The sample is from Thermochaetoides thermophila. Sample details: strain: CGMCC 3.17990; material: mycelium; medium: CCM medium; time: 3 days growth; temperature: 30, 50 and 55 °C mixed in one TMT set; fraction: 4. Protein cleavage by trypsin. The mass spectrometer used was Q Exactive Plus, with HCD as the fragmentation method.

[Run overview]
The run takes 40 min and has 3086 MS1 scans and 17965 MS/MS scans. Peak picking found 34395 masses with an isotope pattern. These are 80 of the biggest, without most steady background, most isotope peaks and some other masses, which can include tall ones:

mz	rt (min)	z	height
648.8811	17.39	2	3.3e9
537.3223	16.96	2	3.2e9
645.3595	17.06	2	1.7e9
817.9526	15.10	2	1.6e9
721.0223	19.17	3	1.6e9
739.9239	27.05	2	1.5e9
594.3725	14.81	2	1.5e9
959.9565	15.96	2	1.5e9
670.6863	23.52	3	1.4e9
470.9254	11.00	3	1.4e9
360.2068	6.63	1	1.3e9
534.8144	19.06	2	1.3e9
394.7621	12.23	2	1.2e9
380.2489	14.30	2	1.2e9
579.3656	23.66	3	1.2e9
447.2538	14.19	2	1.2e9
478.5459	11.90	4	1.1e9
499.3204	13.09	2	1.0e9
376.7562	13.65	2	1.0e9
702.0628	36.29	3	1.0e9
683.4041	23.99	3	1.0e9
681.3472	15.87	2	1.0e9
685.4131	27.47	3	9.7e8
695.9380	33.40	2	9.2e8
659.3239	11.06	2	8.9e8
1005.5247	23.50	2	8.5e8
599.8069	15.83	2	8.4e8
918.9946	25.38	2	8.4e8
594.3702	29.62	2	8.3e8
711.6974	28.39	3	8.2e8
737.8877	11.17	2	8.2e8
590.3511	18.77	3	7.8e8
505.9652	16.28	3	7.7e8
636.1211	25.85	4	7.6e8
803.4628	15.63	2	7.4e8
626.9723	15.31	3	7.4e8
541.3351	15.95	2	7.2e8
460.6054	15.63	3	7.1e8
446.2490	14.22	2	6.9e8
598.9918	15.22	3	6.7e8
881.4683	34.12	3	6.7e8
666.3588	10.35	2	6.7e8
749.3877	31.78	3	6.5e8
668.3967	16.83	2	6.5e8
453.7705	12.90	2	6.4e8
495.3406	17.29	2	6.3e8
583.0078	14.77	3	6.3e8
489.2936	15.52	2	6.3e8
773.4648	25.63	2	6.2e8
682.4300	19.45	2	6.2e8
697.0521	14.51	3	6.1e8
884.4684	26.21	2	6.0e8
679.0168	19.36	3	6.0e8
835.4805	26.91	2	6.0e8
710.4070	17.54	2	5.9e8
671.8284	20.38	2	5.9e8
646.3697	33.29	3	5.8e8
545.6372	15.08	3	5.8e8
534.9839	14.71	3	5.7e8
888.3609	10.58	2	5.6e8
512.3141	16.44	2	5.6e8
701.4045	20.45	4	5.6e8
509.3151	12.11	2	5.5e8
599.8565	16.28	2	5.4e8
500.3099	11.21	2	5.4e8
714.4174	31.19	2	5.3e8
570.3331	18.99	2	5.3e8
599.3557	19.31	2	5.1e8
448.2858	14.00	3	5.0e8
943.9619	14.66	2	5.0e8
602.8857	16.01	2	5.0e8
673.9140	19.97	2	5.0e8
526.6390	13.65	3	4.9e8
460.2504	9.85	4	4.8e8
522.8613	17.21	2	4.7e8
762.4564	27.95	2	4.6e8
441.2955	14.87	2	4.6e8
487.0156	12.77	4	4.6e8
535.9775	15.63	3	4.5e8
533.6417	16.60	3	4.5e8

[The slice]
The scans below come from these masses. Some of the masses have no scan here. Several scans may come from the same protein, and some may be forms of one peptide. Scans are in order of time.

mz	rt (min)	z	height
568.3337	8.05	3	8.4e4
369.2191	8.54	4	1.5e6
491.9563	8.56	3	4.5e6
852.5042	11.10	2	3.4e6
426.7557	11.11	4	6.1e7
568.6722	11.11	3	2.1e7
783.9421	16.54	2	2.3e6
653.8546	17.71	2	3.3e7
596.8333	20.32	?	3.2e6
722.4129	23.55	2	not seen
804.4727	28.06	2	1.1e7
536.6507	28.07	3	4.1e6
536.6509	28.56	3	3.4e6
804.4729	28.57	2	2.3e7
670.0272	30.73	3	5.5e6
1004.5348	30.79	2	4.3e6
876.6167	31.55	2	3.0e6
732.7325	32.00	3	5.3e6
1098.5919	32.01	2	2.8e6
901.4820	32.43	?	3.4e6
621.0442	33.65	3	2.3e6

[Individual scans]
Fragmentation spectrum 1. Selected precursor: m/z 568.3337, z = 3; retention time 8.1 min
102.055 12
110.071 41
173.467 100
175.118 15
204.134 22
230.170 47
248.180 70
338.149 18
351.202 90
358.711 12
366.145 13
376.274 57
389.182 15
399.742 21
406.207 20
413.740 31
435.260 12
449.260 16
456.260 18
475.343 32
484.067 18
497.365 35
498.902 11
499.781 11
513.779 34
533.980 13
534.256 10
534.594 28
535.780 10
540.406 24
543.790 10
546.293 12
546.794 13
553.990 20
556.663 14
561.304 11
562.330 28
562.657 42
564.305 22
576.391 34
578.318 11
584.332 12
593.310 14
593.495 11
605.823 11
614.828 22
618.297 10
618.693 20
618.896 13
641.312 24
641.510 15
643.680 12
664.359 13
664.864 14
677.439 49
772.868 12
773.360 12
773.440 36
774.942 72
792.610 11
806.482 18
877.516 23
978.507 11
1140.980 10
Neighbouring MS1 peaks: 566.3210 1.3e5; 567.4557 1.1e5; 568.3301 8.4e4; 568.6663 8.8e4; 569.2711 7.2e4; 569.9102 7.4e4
Peak annotations: y1 = 376.27 | y2 = 475.34 | y3 = 576.39 | y4 = 677.44 | y5 = 806.48 | y6 = 877.52 | b5²⁺ = 413.74 | b6²⁺ = 449.26 | b7²⁺ = 513.78 | b8²⁺ = 564.31 | b9²⁺ = 614.83 | b10²⁺ = 664.36 | b3-NH3 = 584.33 | b9-H2O²⁺ = 605.82 | prec-H2O³⁺ = 562.33 | prec-NH3³⁺ = 562.66 | imm. E = 102.06 | tag ion = 230.17 | b10²⁺ isotope = 664.86
Putative IDs:
1) [+229.1629]-RQSPQAETTVK[+229.1629]: 80%
2) none of these: 20%
Source protein: Translation initiation factor 3 C-terminal domain-containing protein (CTHT_0028970, G0S810, Chaetomium thermophilum), if the peptide is right

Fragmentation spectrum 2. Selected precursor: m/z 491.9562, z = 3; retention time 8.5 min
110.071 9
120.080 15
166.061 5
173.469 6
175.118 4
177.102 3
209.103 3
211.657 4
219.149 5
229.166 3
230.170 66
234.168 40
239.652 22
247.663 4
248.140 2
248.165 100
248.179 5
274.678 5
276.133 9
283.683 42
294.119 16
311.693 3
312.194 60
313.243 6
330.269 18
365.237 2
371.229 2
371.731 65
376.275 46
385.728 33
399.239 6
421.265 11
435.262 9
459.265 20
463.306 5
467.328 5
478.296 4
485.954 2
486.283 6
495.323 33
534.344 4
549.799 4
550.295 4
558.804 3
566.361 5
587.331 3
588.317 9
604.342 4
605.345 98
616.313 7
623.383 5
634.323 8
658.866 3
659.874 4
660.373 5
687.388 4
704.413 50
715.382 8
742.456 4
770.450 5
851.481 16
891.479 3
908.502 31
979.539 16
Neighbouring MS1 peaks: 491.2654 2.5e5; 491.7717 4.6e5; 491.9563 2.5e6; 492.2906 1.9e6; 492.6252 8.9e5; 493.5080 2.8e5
Peak annotations: y1 = 376.28 | y3 = 605.35 | y4 = 704.41 | y5 = 851.48 | y6 = 908.50 | y7 = 979.54 | y8²⁺ = 558.80 | b2 = 495.32 | b2²⁺ = 248.17 | b3 = 566.36 | b3²⁺ = 283.68 | b4 = 623.38 | b4²⁺ = 312.19 | b5 = 770.45 | b5²⁺ = 385.73 | b6²⁺ = 435.26 | b8²⁺ = 549.80 | y3-H2O = 587.33 | y3-NH3 = 588.32 | y4-NH3 = 687.39 | y6-NH3 = 891.48 | y8-NH3²⁺ = 550.30 | b2-NH3 = 478.30 | b2-NH3²⁺ = 239.65 | b3-H2O²⁺ = 274.68 | a1 = 330.27 | a2 = 467.33 | a5 = 742.46 | prec-H2O³⁺ = 485.95 | prec-NH3³⁺ = 486.28 | internal HA = 209.10 | internal AGF = 276.13 | imm. H = 110.07 | imm. F = 120.08 | tag ion = 230.17
Putative IDs:
1) [+229.1629]-KHAGFVNDK[+229.1629]: 75%
2) K[+229.1629]HAGFVNDK[+229.1629]: 20%
Same sequence; the site is what is uncertain.
Source protein: Putative 60S ribosomal protein (CTHT_0070250, G0SHJ6, Chaetomium thermophilum)

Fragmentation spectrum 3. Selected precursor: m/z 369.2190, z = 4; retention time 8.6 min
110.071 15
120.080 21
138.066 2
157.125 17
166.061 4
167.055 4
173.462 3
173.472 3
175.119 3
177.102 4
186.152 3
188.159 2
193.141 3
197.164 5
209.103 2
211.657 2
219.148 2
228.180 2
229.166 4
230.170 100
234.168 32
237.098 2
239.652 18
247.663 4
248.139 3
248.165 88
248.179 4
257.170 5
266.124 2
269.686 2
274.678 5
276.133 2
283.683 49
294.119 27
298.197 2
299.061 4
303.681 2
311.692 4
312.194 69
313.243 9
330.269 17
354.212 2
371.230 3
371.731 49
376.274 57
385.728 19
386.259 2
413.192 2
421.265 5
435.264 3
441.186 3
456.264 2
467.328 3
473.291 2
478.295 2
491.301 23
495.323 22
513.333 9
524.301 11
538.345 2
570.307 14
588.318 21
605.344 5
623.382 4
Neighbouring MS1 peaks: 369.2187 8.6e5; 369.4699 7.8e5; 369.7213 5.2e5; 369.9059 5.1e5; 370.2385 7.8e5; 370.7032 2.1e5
Peak annotations: y1 = 376.27 | y2 = 491.30 | y3 = 605.34 | b2 = 495.32 | b2²⁺ = 248.17 | b3²⁺ = 283.68 | b4 = 623.38 | b4²⁺ = 312.19 | b5²⁺ = 385.73 | b6²⁺ = 435.26 | y2-H2O = 473.29 | y3-NH3 = 588.32 | b2-NH3 = 478.30 | b2-NH3²⁺ = 239.65 | b3-H2O²⁺ = 274.68 | b4-NH3²⁺ = 303.68 | a1 = 330.27 | a2 = 467.33 | internal HA = 209.10 | internal HAG = 266.12 | internal AGF = 276.13 | internal HAGF = 413.19 | imm. H = 110.07 | imm. F = 120.08 | tag ion = 230.17
Putative IDs:
1) [+229.1629]-KHAGFVNDK[+229.1629]: 65%
2) K[+229.1629]HAGFVNDK[+229.1629]: 30%
Same sequence; the site is what is uncertain.
Source protein: Putative 60S ribosomal protein (CTHT_0070250, G0SHJ6, Chaetomium thermophilum)

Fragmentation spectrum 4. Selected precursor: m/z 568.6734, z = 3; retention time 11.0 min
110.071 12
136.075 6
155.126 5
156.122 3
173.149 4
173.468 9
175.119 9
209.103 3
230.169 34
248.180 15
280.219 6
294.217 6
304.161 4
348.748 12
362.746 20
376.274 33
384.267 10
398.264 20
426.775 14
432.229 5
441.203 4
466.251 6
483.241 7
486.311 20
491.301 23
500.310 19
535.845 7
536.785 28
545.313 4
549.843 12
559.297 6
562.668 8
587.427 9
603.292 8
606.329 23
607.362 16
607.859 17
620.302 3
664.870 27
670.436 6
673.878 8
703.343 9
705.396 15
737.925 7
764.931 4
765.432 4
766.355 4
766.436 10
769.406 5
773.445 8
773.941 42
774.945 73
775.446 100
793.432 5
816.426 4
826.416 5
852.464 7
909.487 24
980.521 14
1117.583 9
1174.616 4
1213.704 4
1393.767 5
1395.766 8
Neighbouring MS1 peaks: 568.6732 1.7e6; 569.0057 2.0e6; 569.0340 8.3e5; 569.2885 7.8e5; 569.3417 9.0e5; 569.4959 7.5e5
Peak annotations: y1 = 376.27 | y2 = 491.30 | y3 = 606.33 | y4 = 705.40 | y5 = 852.46 | y6 = 909.49 | y7 = 980.52 | y8 = 1117.58 | y8²⁺ = 559.30 | b1 = 587.43 | b1²⁺ = 294.22 | b2²⁺ = 362.75 | b3²⁺ = 398.26 | b4²⁺ = 426.78 | b5²⁺ = 500.31 | b6²⁺ = 549.84 | b7 = 1213.70 | b7²⁺ = 607.36 | b8²⁺ = 664.87 | prec-H2O³⁺ = 562.67 | imm. H = 110.07 | tag ion = 230.17 | b7²⁺ isotope = 607.86
Putative IDs:
1) [+229.1629]-K[+229.1629]HAGFVN[+0.9840]DK[+229.1629]: 99%
Source protein: Putative 60S ribosomal protein (CTHT_0070250, G0SHJ6, Chaetomium thermophilum)

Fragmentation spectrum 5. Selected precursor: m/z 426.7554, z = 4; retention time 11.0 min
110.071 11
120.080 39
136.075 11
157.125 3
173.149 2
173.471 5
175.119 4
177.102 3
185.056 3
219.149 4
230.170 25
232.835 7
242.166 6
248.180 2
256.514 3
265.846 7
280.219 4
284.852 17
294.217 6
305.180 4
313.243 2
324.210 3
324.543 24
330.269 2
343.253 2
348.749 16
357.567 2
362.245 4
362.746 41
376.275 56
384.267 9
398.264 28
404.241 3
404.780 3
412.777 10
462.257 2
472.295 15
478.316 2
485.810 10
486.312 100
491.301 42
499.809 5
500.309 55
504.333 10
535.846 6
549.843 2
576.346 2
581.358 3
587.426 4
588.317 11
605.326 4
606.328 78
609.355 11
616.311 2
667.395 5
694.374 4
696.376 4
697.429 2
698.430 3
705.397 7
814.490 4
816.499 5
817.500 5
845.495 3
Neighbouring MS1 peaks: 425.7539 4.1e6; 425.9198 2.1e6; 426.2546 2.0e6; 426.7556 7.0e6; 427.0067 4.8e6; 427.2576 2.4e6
The same neutral mass as scan 4, at another charge and at about the same time. Recurring here: scan 4's b2²⁺, b3²⁺, b5²⁺, b6²⁺, y1, y2, y3 and y4.
Peak annotations: y1 = 376.28 | y2 = 491.30 | y3 = 606.33 | y4 = 705.40 | b1 = 587.43 | b1²⁺ = 294.22 | b2²⁺ = 362.75 | b2³⁺ = 242.17 | b3²⁺ = 398.26 | b3³⁺ = 265.85 | b4³⁺ = 284.85 | b5²⁺ = 500.31 | b6²⁺ = 549.84 | y3-H2O = 588.32 | imm. H = 110.07 | imm. F = 120.08 | tag ion = 230.17
Putative IDs:
1) [+229.1629]-K[+229.1629]HAGFVN[+0.9840]DK[+229.1629]: 99%
Source protein: Putative 60S ribosomal protein (CTHT_0070250, G0SHJ6, Chaetomium thermophilum)

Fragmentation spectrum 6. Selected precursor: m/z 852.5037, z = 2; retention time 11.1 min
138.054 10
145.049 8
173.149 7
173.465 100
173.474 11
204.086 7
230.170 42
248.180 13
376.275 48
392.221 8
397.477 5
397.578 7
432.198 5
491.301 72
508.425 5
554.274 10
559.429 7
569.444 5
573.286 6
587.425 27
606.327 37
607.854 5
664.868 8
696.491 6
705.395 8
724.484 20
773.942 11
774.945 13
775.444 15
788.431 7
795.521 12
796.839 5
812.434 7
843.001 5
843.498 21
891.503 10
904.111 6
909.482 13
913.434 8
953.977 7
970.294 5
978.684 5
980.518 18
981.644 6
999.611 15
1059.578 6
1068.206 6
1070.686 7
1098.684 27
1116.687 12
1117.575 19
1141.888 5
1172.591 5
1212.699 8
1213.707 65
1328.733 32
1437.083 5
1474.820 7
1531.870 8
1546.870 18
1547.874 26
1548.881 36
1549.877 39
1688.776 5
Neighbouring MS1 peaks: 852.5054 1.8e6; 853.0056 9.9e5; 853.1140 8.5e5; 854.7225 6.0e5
Same neutral mass as scan 5, in a different charge state and at about the same time. Recurring here: scan 5's b1, y1, y2, y3 and y4.
Peak annotations: y1 = 376.28 | y2 = 491.30 | y3 = 606.33 | y4 = 705.40 | y6 = 909.48 | y7 = 980.52 | y8 = 1117.58 | b1 = 587.43 | b2 = 724.48 | b3 = 795.52 | b5 = 999.61 | b6 = 1098.68 | b7 = 1213.71 | b8 = 1328.73 | b8²⁺ = 664.87 | a1 = 559.43 | a2 = 696.49 | a6 = 1070.69 | prec-H2O²⁺ = 843.50 | tag ion = 230.17
Putative IDs:
1) [+229.1629]-K[+229.1629]HAGFVN[+0.9840]DK[+229.1629]: 99%
Source protein: Putative 60S ribosomal protein (CTHT_0070250, G0SHJ6, Chaetomium thermophilum)

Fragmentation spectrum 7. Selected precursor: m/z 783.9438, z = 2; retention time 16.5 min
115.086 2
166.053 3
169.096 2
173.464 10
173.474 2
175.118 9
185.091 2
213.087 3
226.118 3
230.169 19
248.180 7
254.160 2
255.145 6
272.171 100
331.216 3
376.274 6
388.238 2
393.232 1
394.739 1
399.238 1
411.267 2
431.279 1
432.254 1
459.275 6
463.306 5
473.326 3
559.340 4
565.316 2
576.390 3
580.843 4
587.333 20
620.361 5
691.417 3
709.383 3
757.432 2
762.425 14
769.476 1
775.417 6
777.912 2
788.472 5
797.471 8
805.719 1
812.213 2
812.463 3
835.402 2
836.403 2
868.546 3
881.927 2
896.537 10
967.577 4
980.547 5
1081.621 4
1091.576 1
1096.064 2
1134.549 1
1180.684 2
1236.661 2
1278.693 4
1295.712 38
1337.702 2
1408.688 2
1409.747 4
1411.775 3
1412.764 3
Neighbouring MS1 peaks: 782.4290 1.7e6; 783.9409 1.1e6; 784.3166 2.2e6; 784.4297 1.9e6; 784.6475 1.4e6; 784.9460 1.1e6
Peak annotations: y1 = 175.12 | y2 = 272.17 | y9 = 980.55 | y12 = 1236.66 | b1 = 331.22 | b2 = 388.24 | b3 = 459.28 | b4 = 587.33 | b6 = 797.47 | b7 = 896.54 | b8 = 967.58 | b9 = 1081.62 | b10 = 1180.68 | b11 = 1295.71 | y2-H2O = 254.16 | y2-NH3 = 255.15 | y10-NH3 = 1091.58 | b11-NH3 = 1278.69 | a3 = 431.28 | a4 = 559.34 | a6 = 769.48 | a7 = 868.55 | internal DP-CO = 185.09 | internal DP = 213.09 | internal QP = 226.12 | tag ion = 230.17
Putative IDs:
1) [+229.1629]-TGAQPLVANVDPR: 99%
Source protein: Polynucleotide 5'-hydroxyl-kinase GRC3 (CLP1, G0S6Z7, Chaetomium thermophilum)

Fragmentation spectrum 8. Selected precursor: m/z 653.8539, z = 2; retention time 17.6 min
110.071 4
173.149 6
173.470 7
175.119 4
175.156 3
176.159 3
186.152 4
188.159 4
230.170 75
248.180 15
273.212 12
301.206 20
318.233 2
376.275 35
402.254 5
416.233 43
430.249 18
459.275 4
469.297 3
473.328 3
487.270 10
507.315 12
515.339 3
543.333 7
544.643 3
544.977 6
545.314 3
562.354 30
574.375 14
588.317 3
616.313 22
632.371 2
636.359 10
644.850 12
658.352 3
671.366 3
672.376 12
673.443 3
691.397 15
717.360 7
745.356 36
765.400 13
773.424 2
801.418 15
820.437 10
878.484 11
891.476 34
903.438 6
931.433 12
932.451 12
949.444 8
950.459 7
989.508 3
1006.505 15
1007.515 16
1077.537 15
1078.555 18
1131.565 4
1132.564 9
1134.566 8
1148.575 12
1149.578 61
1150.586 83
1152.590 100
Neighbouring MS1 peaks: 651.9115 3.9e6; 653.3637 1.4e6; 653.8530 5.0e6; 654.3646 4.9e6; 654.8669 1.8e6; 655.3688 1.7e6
Peak annotations: none made
Putative IDs: unassigned

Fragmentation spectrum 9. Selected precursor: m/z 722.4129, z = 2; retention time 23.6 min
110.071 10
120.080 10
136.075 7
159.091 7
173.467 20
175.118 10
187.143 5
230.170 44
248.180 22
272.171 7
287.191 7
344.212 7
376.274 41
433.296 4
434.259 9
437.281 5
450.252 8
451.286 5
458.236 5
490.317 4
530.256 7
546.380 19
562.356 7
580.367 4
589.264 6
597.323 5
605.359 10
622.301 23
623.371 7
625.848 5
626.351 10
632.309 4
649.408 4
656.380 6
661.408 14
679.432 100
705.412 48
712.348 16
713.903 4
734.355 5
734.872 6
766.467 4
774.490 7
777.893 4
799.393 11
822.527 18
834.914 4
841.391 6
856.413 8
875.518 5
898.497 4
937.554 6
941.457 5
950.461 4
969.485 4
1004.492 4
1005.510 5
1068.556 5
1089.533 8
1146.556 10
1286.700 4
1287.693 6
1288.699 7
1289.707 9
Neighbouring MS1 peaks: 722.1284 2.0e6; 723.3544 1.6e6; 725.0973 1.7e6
Peak annotations: y1 = 376.27 | y5 = 822.53 | y6 = 937.55 | b1 = 344.21 | b3 = 622.30 | b6 = 969.49 | b7 = 1068.56 | prec-NH3²⁺ = 713.90 | imm. F = 120.08 | imm. Y = 136.08 | tag ion = 230.17
Putative IDs:
1) [+229.1629]-NYN[+0.9840]SFLVK[+229.1629]: 99%
Source protein: Putative 60S ribosomal protein (CTHT_0070250, G0SHJ6, Chaetomium thermophilum)

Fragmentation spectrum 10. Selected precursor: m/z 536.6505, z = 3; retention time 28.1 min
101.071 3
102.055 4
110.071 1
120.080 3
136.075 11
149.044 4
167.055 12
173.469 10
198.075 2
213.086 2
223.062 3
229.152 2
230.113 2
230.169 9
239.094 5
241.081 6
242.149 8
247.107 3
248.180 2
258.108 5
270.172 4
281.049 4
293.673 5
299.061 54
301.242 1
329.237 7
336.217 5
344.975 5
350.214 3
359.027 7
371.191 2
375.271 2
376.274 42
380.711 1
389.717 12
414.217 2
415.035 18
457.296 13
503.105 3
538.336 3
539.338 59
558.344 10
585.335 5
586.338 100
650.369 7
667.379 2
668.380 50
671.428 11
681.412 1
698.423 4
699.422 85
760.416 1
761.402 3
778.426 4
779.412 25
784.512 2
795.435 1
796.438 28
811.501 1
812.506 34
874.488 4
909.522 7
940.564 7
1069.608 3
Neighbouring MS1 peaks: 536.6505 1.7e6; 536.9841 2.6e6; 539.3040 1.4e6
Peak annotations: y1 = 376.27 | y2 = 539.34 | y2²⁺ = 270.17 | y3 = 668.38 | y4 = 796.44 | y5 = 909.52 | b1 = 329.24 | b2 = 457.30 | b3 = 586.34 | b4 = 699.42 | b5 = 812.51 | b6 = 940.56 | b7 = 1069.61 | y3-H2O = 650.37 | y4-H2O = 778.43 | y4-NH3 = 779.41 | y4-H2O²⁺ = 389.72 | b4-H2O = 681.41 | a1 = 301.24 | a3 = 558.34 | a4 = 671.43 | a5 = 784.51 | internal QQ[+0.9840]-CO = 230.11 | internal LQ = 242.15 | internal QQ[+0.9840] = 258.11 | internal QQ[+0.9840]I = 371.19 | imm. Q = 101.07 | imm. E = 102.06 | imm. Y = 136.08 | tag ion = 230.17
Putative IDs:
1) [+229.1629]-VQQ[+0.9840]ILQEYK[+229.1629]: 99%
Source protein: ATP synthase subunit beta (CTHT_0006240, G0RYC9, Chaetomium thermophilum)

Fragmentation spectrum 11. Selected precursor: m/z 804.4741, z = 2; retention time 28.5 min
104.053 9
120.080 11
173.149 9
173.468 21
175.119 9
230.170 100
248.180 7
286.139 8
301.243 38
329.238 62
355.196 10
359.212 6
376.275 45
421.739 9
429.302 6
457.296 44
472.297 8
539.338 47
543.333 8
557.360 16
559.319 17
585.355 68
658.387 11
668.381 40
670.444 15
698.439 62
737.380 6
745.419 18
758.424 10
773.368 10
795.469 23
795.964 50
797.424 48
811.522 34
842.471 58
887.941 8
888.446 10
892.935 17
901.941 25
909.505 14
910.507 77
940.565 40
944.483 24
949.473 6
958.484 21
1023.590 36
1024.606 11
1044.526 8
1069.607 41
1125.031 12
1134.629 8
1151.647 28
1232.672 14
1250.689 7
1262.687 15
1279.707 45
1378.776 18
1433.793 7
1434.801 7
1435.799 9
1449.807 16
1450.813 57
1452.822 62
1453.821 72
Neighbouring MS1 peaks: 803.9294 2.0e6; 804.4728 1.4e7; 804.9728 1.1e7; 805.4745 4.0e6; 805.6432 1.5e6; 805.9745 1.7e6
The same neutral mass as scan 10, at another charge and at about the same time. A modification may sit on another residue here, which would move the fragments between the two sites. The peaks in common include scan 10's b1, b2, b6, b7, y1, y2 and y3.
Peak annotations: y1 = 376.28 | y2 = 539.34 | y3 = 668.38 | y4 = 797.42 | y5 = 910.51 | y6 = 1023.59 | y7 = 1151.65 | y8 = 1279.71 | b1 = 329.24 | b2 = 457.30 | b3 = 585.36 | b4 = 698.44 | b5 = 811.52 | b6 = 940.57 | b7 = 1069.61 | b8 = 1232.67 | y7-NH3 = 1134.63 | y8-NH3 = 1262.69 | a1 = 301.24 | a2 = 429.30 | a3 = 557.36 | a4 = 670.44 | prec-H2O²⁺ = 795.47 | prec-NH3²⁺ = 795.96 | tag ion = 230.17
Putative IDs:
1) [+229.1629]-VQQILQ[+0.9840]EYK[+229.1629]: 99%
Source protein: ATP synthase subunit beta (CTHT_0006240, G0RYC9, Chaetomium thermophilum)

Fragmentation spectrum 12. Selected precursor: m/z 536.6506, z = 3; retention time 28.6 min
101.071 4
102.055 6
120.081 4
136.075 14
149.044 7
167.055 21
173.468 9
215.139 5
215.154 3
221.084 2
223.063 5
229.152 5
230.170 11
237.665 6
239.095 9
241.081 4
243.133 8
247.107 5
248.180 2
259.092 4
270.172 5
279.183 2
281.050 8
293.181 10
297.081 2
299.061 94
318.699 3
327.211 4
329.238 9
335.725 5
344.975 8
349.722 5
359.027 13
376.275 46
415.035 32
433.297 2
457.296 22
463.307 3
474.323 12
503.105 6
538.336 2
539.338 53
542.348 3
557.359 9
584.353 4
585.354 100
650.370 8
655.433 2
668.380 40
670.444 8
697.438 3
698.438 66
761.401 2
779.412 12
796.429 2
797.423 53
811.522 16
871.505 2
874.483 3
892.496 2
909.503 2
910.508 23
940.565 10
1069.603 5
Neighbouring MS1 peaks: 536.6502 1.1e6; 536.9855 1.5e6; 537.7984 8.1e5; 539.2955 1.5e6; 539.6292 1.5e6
The same precursor as scan 10. A modification may sit on another residue here, which would move the fragments between the two sites. Shared peaks include that scan's b1, b2, b6, b7, y1, y2, y2²⁺ and y3.
Peak annotations: y1 = 376.28 | y2 = 539.34 | y2²⁺ = 270.17 | y3 = 668.38 | y4 = 797.42 | y5 = 910.51 | b1 = 329.24 | b2 = 457.30 | b3 = 585.35 | b4 = 698.44 | b5 = 811.52 | b6 = 940.57 | b7 = 1069.60 | y3-H2O = 650.37 | y4-H2O = 779.41 | y5-H2O = 892.50 | a3 = 557.36 | a4 = 670.44 | internal LQ[+0.9840]-CO = 215.14 | internal Q[+0.9840]E-H2O = 241.08 | internal LQ[+0.9840] = 243.13 | internal Q[+0.9840]E = 259.09 | imm. Q = 101.07 | imm. E = 102.06 | imm. Y = 136.08 | tag ion = 230.17
Putative IDs:
1) [+229.1629]-VQQILQ[+0.9840]EYK[+229.1629]: 99%
Source protein: ATP synthase subunit beta (CTHT_0006240, G0RYC9, Chaetomium thermophilum)

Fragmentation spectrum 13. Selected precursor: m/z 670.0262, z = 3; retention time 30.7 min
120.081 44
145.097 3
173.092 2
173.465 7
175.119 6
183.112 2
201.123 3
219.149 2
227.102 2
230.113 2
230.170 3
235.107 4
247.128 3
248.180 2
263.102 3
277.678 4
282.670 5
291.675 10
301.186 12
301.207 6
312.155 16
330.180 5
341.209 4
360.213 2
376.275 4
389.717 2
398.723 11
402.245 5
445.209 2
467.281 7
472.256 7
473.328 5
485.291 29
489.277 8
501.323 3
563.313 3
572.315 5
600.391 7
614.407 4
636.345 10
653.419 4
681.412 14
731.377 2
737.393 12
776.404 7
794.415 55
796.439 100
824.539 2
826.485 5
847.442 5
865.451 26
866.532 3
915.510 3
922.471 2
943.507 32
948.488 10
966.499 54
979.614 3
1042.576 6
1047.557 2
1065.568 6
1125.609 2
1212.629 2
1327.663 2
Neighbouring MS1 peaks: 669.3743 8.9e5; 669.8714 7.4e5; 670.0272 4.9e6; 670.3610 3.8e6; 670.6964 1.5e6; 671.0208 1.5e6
Peak annotations: y1 = 175.12 | y4 = 402.25 | y5 = 489.28 | y6 = 636.35 | y7 = 737.39 | y8 = 794.42 | y9 = 865.45 | y10 = 966.50 | y11 = 1065.57 | y12 = 1212.63 | y13 = 1327.66 | b1 = 301.21 | b3 = 485.29 | b5 = 681.41 | b6 = 796.44 | b7 = 943.51 | b8 = 1042.58 | y8-H2O = 776.40 | y9-H2O = 847.44 | y10-H2O = 948.49 | y11-H2O = 1047.56 | b3-H2O = 467.28 | b9-H2O = 1125.61 | a5 = 653.42 | a7 = 915.51 | internal TA-CO = 145.10 | internal TA = 173.09 | internal VT-H2O = 183.11 | internal VT = 201.12 | internal TAG = 230.11 | internal FS = 235.11 | internal DF = 263.10 | internal PVD = 312.16 | imm. F = 120.08 | tag ion = 230.17
Putative IDs:
1) [+229.1629]-APSPVDFVTAGTFSGGIR: 99%
Source protein: Succinate dehydrogenase assembly factor 4, mitochondrial (CTHT_0000850, G0RYW8, Chaetomium thermophilum)

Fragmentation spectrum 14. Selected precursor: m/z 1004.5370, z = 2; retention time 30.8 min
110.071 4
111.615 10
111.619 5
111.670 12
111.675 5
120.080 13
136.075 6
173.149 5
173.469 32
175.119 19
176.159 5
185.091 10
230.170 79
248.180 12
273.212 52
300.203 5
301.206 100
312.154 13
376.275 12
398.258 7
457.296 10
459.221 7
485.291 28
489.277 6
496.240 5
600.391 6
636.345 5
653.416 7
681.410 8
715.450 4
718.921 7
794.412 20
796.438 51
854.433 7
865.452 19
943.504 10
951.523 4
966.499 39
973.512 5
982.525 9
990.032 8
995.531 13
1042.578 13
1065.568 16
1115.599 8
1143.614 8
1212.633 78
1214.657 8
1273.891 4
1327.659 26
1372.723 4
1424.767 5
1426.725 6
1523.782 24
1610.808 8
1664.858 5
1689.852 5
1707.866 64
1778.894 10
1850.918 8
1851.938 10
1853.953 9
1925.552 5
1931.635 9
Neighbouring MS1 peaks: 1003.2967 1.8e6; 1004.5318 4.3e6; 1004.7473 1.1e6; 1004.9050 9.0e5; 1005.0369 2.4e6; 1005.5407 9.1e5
The same neutral mass as scan 13, in a different charge state and at about the same time. Recurring here: scan 13's y5, y6, y8, y9, y10, y11, y12 and y13.
Peak annotations: y1 = 175.12 | y5 = 489.28 | y6 = 636.35 | y8 = 794.41 | y9 = 865.45 | y10 = 966.50 | y11 = 1065.57 | y12 = 1212.63 | y13 = 1327.66 | y14 = 1426.73 | y15 = 1523.78 | y16 = 1610.81 | y17 = 1707.87 | y17²⁺ = 854.43 | b1 = 301.21 | b2 = 398.26 | b3 = 485.29 | b5 = 681.41 | b6 = 796.44 | b7 = 943.50 | b8 = 1042.58 | b9 = 1143.61 | b10 = 1214.66 | b12 = 1372.72 | y17-H2O = 1689.85 | a1 = 273.21 | a3 = 457.30 | a5 = 653.42 | prec-H2O²⁺ = 995.53 | internal PS = 185.09 | internal PVD = 312.15 | internal PVDF = 459.22 | internal PSPVD = 496.24 | imm. F = 120.08 | tag ion = 230.17
Putative IDs:
1) [+229.1629]-APSPVDFVTAGTFSGGIR: 99%
Source protein: Succinate dehydrogenase assembly factor 4, mitochondrial (CTHT_0000850, G0RYW8, Chaetomium thermophilum)

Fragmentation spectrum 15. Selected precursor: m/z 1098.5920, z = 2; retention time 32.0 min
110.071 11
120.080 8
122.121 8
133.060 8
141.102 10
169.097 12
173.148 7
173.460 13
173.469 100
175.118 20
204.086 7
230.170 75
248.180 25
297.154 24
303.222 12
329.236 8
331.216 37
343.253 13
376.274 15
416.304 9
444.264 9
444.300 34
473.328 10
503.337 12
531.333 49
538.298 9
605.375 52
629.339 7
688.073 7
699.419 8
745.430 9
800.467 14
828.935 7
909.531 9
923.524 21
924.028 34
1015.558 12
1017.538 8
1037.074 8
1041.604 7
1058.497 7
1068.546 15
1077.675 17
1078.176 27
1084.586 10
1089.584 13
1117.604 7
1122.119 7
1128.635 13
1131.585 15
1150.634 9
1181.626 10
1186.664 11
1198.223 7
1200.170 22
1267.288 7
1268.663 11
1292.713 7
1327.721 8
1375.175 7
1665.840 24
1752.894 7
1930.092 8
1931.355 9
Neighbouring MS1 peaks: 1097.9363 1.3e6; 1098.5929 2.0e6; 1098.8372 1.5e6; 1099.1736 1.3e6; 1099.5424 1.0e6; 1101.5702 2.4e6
Peak annotations: y1 = 175.12 | y5 = 605.38 | y9 = 1068.55 | y10 = 1181.63 | y11 = 1268.66 | y15 = 1665.84 | y16 = 1752.89 | b1 = 331.22 | b2 = 444.30 | b3 = 531.33 | b5 = 699.42 | b6 = 800.47 | b8 = 1015.56 | b9 = 1128.64 | a1 = 303.22 | a2 = 416.30 | a3 = 503.34 | prec-H2O²⁺ = 1089.58 | imm. F = 120.08 | tag ion = 230.17
Putative IDs:
1) [+229.1629]-TLSPATQSISFNDVAIFR: 99%
Source protein: Polynucleotide 5'-hydroxyl-kinase GRC3 (CLP1, G0S6Z7, Chaetomium thermophilum)

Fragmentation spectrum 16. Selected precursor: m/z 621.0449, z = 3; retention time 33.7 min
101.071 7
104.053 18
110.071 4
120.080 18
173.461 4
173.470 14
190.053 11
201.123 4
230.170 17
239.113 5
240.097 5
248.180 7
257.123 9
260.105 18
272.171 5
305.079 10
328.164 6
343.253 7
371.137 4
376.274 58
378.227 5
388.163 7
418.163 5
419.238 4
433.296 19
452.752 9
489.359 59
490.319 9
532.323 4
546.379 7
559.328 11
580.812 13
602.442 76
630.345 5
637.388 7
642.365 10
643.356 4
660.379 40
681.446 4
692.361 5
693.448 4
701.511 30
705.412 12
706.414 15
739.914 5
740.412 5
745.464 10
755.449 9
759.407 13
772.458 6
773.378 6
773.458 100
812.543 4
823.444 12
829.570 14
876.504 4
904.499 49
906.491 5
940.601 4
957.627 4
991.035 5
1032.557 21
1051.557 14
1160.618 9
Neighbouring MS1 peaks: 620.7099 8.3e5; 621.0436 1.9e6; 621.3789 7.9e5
Peak annotations: y1 = 376.27 | y2 = 489.36 | y3 = 602.44 | y4 = 701.51 | y5 = 829.57 | y6 = 957.63 | b1 = 343.25 | b3 = 559.33 | b4 = 660.38 | b5 = 773.46 | b6 = 904.50 | b7 = 1032.56 | b8 = 1160.62 | y5-NH3 = 812.54 | y6-NH3 = 940.60 | b4-H2O = 642.37 | b5-H2O = 755.45 | a5 = 745.46 | a6 = 876.50 | internal QQ = 257.12 | internal MQ = 260.11 | internal MQQ = 388.16 | imm. Q = 101.07 | imm. M = 104.05 | tag ion = 230.17
Putative IDs:
1) [+229.1629]-LSETIMQQVLLK[+229.1629]: 99%
Source protein: BAG domain-containing protein (CTHT_0068850, G0SH62, Chaetomium thermophilum)

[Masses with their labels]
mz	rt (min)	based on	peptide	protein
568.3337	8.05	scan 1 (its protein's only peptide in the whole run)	[+229.1629]-RQSPQAETTVK[+229.1629] (uncertain)	Translation initiation factor 3 C-terminal domain-containing protein (G0S810), if the peptide is right (rests on one peptide)
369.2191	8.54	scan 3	[+229.1629]-KHAGFVNDK[+229.1629] (site uncertain)	Putative 60S ribosomal protein (G0SHJ6)
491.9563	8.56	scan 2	[+229.1629]-KHAGFVNDK[+229.1629] (site uncertain)	Putative 60S ribosomal protein (G0SHJ6)
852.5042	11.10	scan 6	[+229.1629]-K[+229.1629]HAGFVN[+0.9840]DK[+229.1629]	Putative 60S ribosomal protein (G0SHJ6)
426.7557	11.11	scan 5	[+229.1629]-K[+229.1629]HAGFVN[+0.9840]DK[+229.1629]	Putative 60S ribosomal protein (G0SHJ6)
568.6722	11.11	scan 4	[+229.1629]-K[+229.1629]HAGFVN[+0.9840]DK[+229.1629]	Putative 60S ribosomal protein (G0SHJ6)
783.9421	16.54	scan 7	[+229.1629]-TGAQPLVANVDPR	CLP1
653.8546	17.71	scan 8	unlabelled	-
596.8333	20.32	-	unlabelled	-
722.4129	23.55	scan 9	[+229.1629]-NYN[+0.9840]SFLVK[+229.1629]	Putative 60S ribosomal protein (G0SHJ6)
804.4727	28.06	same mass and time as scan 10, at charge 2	[+229.1629]-VQQ[+0.9840]ILQEYK[+229.1629]	ATP synthase subunit beta (G0RYC9)
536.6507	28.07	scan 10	[+229.1629]-VQQ[+0.9840]ILQEYK[+229.1629]	ATP synthase subunit beta (G0RYC9)
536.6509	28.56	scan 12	[+229.1629]-VQQILQ[+0.9840]EYK[+229.1629]	ATP synthase subunit beta (G0RYC9)
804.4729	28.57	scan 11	[+229.1629]-VQQILQ[+0.9840]EYK[+229.1629]	ATP synthase subunit beta (G0RYC9)
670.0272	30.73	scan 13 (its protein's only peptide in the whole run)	[+229.1629]-APSPVDFVTAGTFSGGIR	Succinate dehydrogenase assembly factor 4, mitochondrial (G0RYW8) (rests on one peptide)
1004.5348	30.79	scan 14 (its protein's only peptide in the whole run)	[+229.1629]-APSPVDFVTAGTFSGGIR	Succinate dehydrogenase assembly factor 4, mitochondrial (G0RYW8) (rests on one peptide)
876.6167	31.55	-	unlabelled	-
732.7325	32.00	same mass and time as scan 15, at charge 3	[+229.1629]-TLSPATQSISFNDVAIFR	CLP1
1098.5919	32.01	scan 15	[+229.1629]-TLSPATQSISFNDVAIFR	CLP1
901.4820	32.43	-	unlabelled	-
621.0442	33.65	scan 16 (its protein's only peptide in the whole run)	[+229.1629]-LSETIMQQVLLK[+229.1629]	BAG domain-containing protein (G0SH62) (rests on one peptide)

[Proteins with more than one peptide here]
- Scans 2, 3, 4, 5, 6 and 9: 2 peptides of Putative 60S ribosomal protein (CTHT_0070250, G0SHJ6, Chaetomium thermophilum). These scans cover residues 15-22 and 42-50 of its 147 residues.
- Scans 7 and 15: 2 peptides of Polynucleotide 5'-hydroxyl-kinase GRC3 (CLP1, G0S6Z7, Chaetomium thermophilum). These scans cover residues 164-176 and 359-376 of its 430 residues.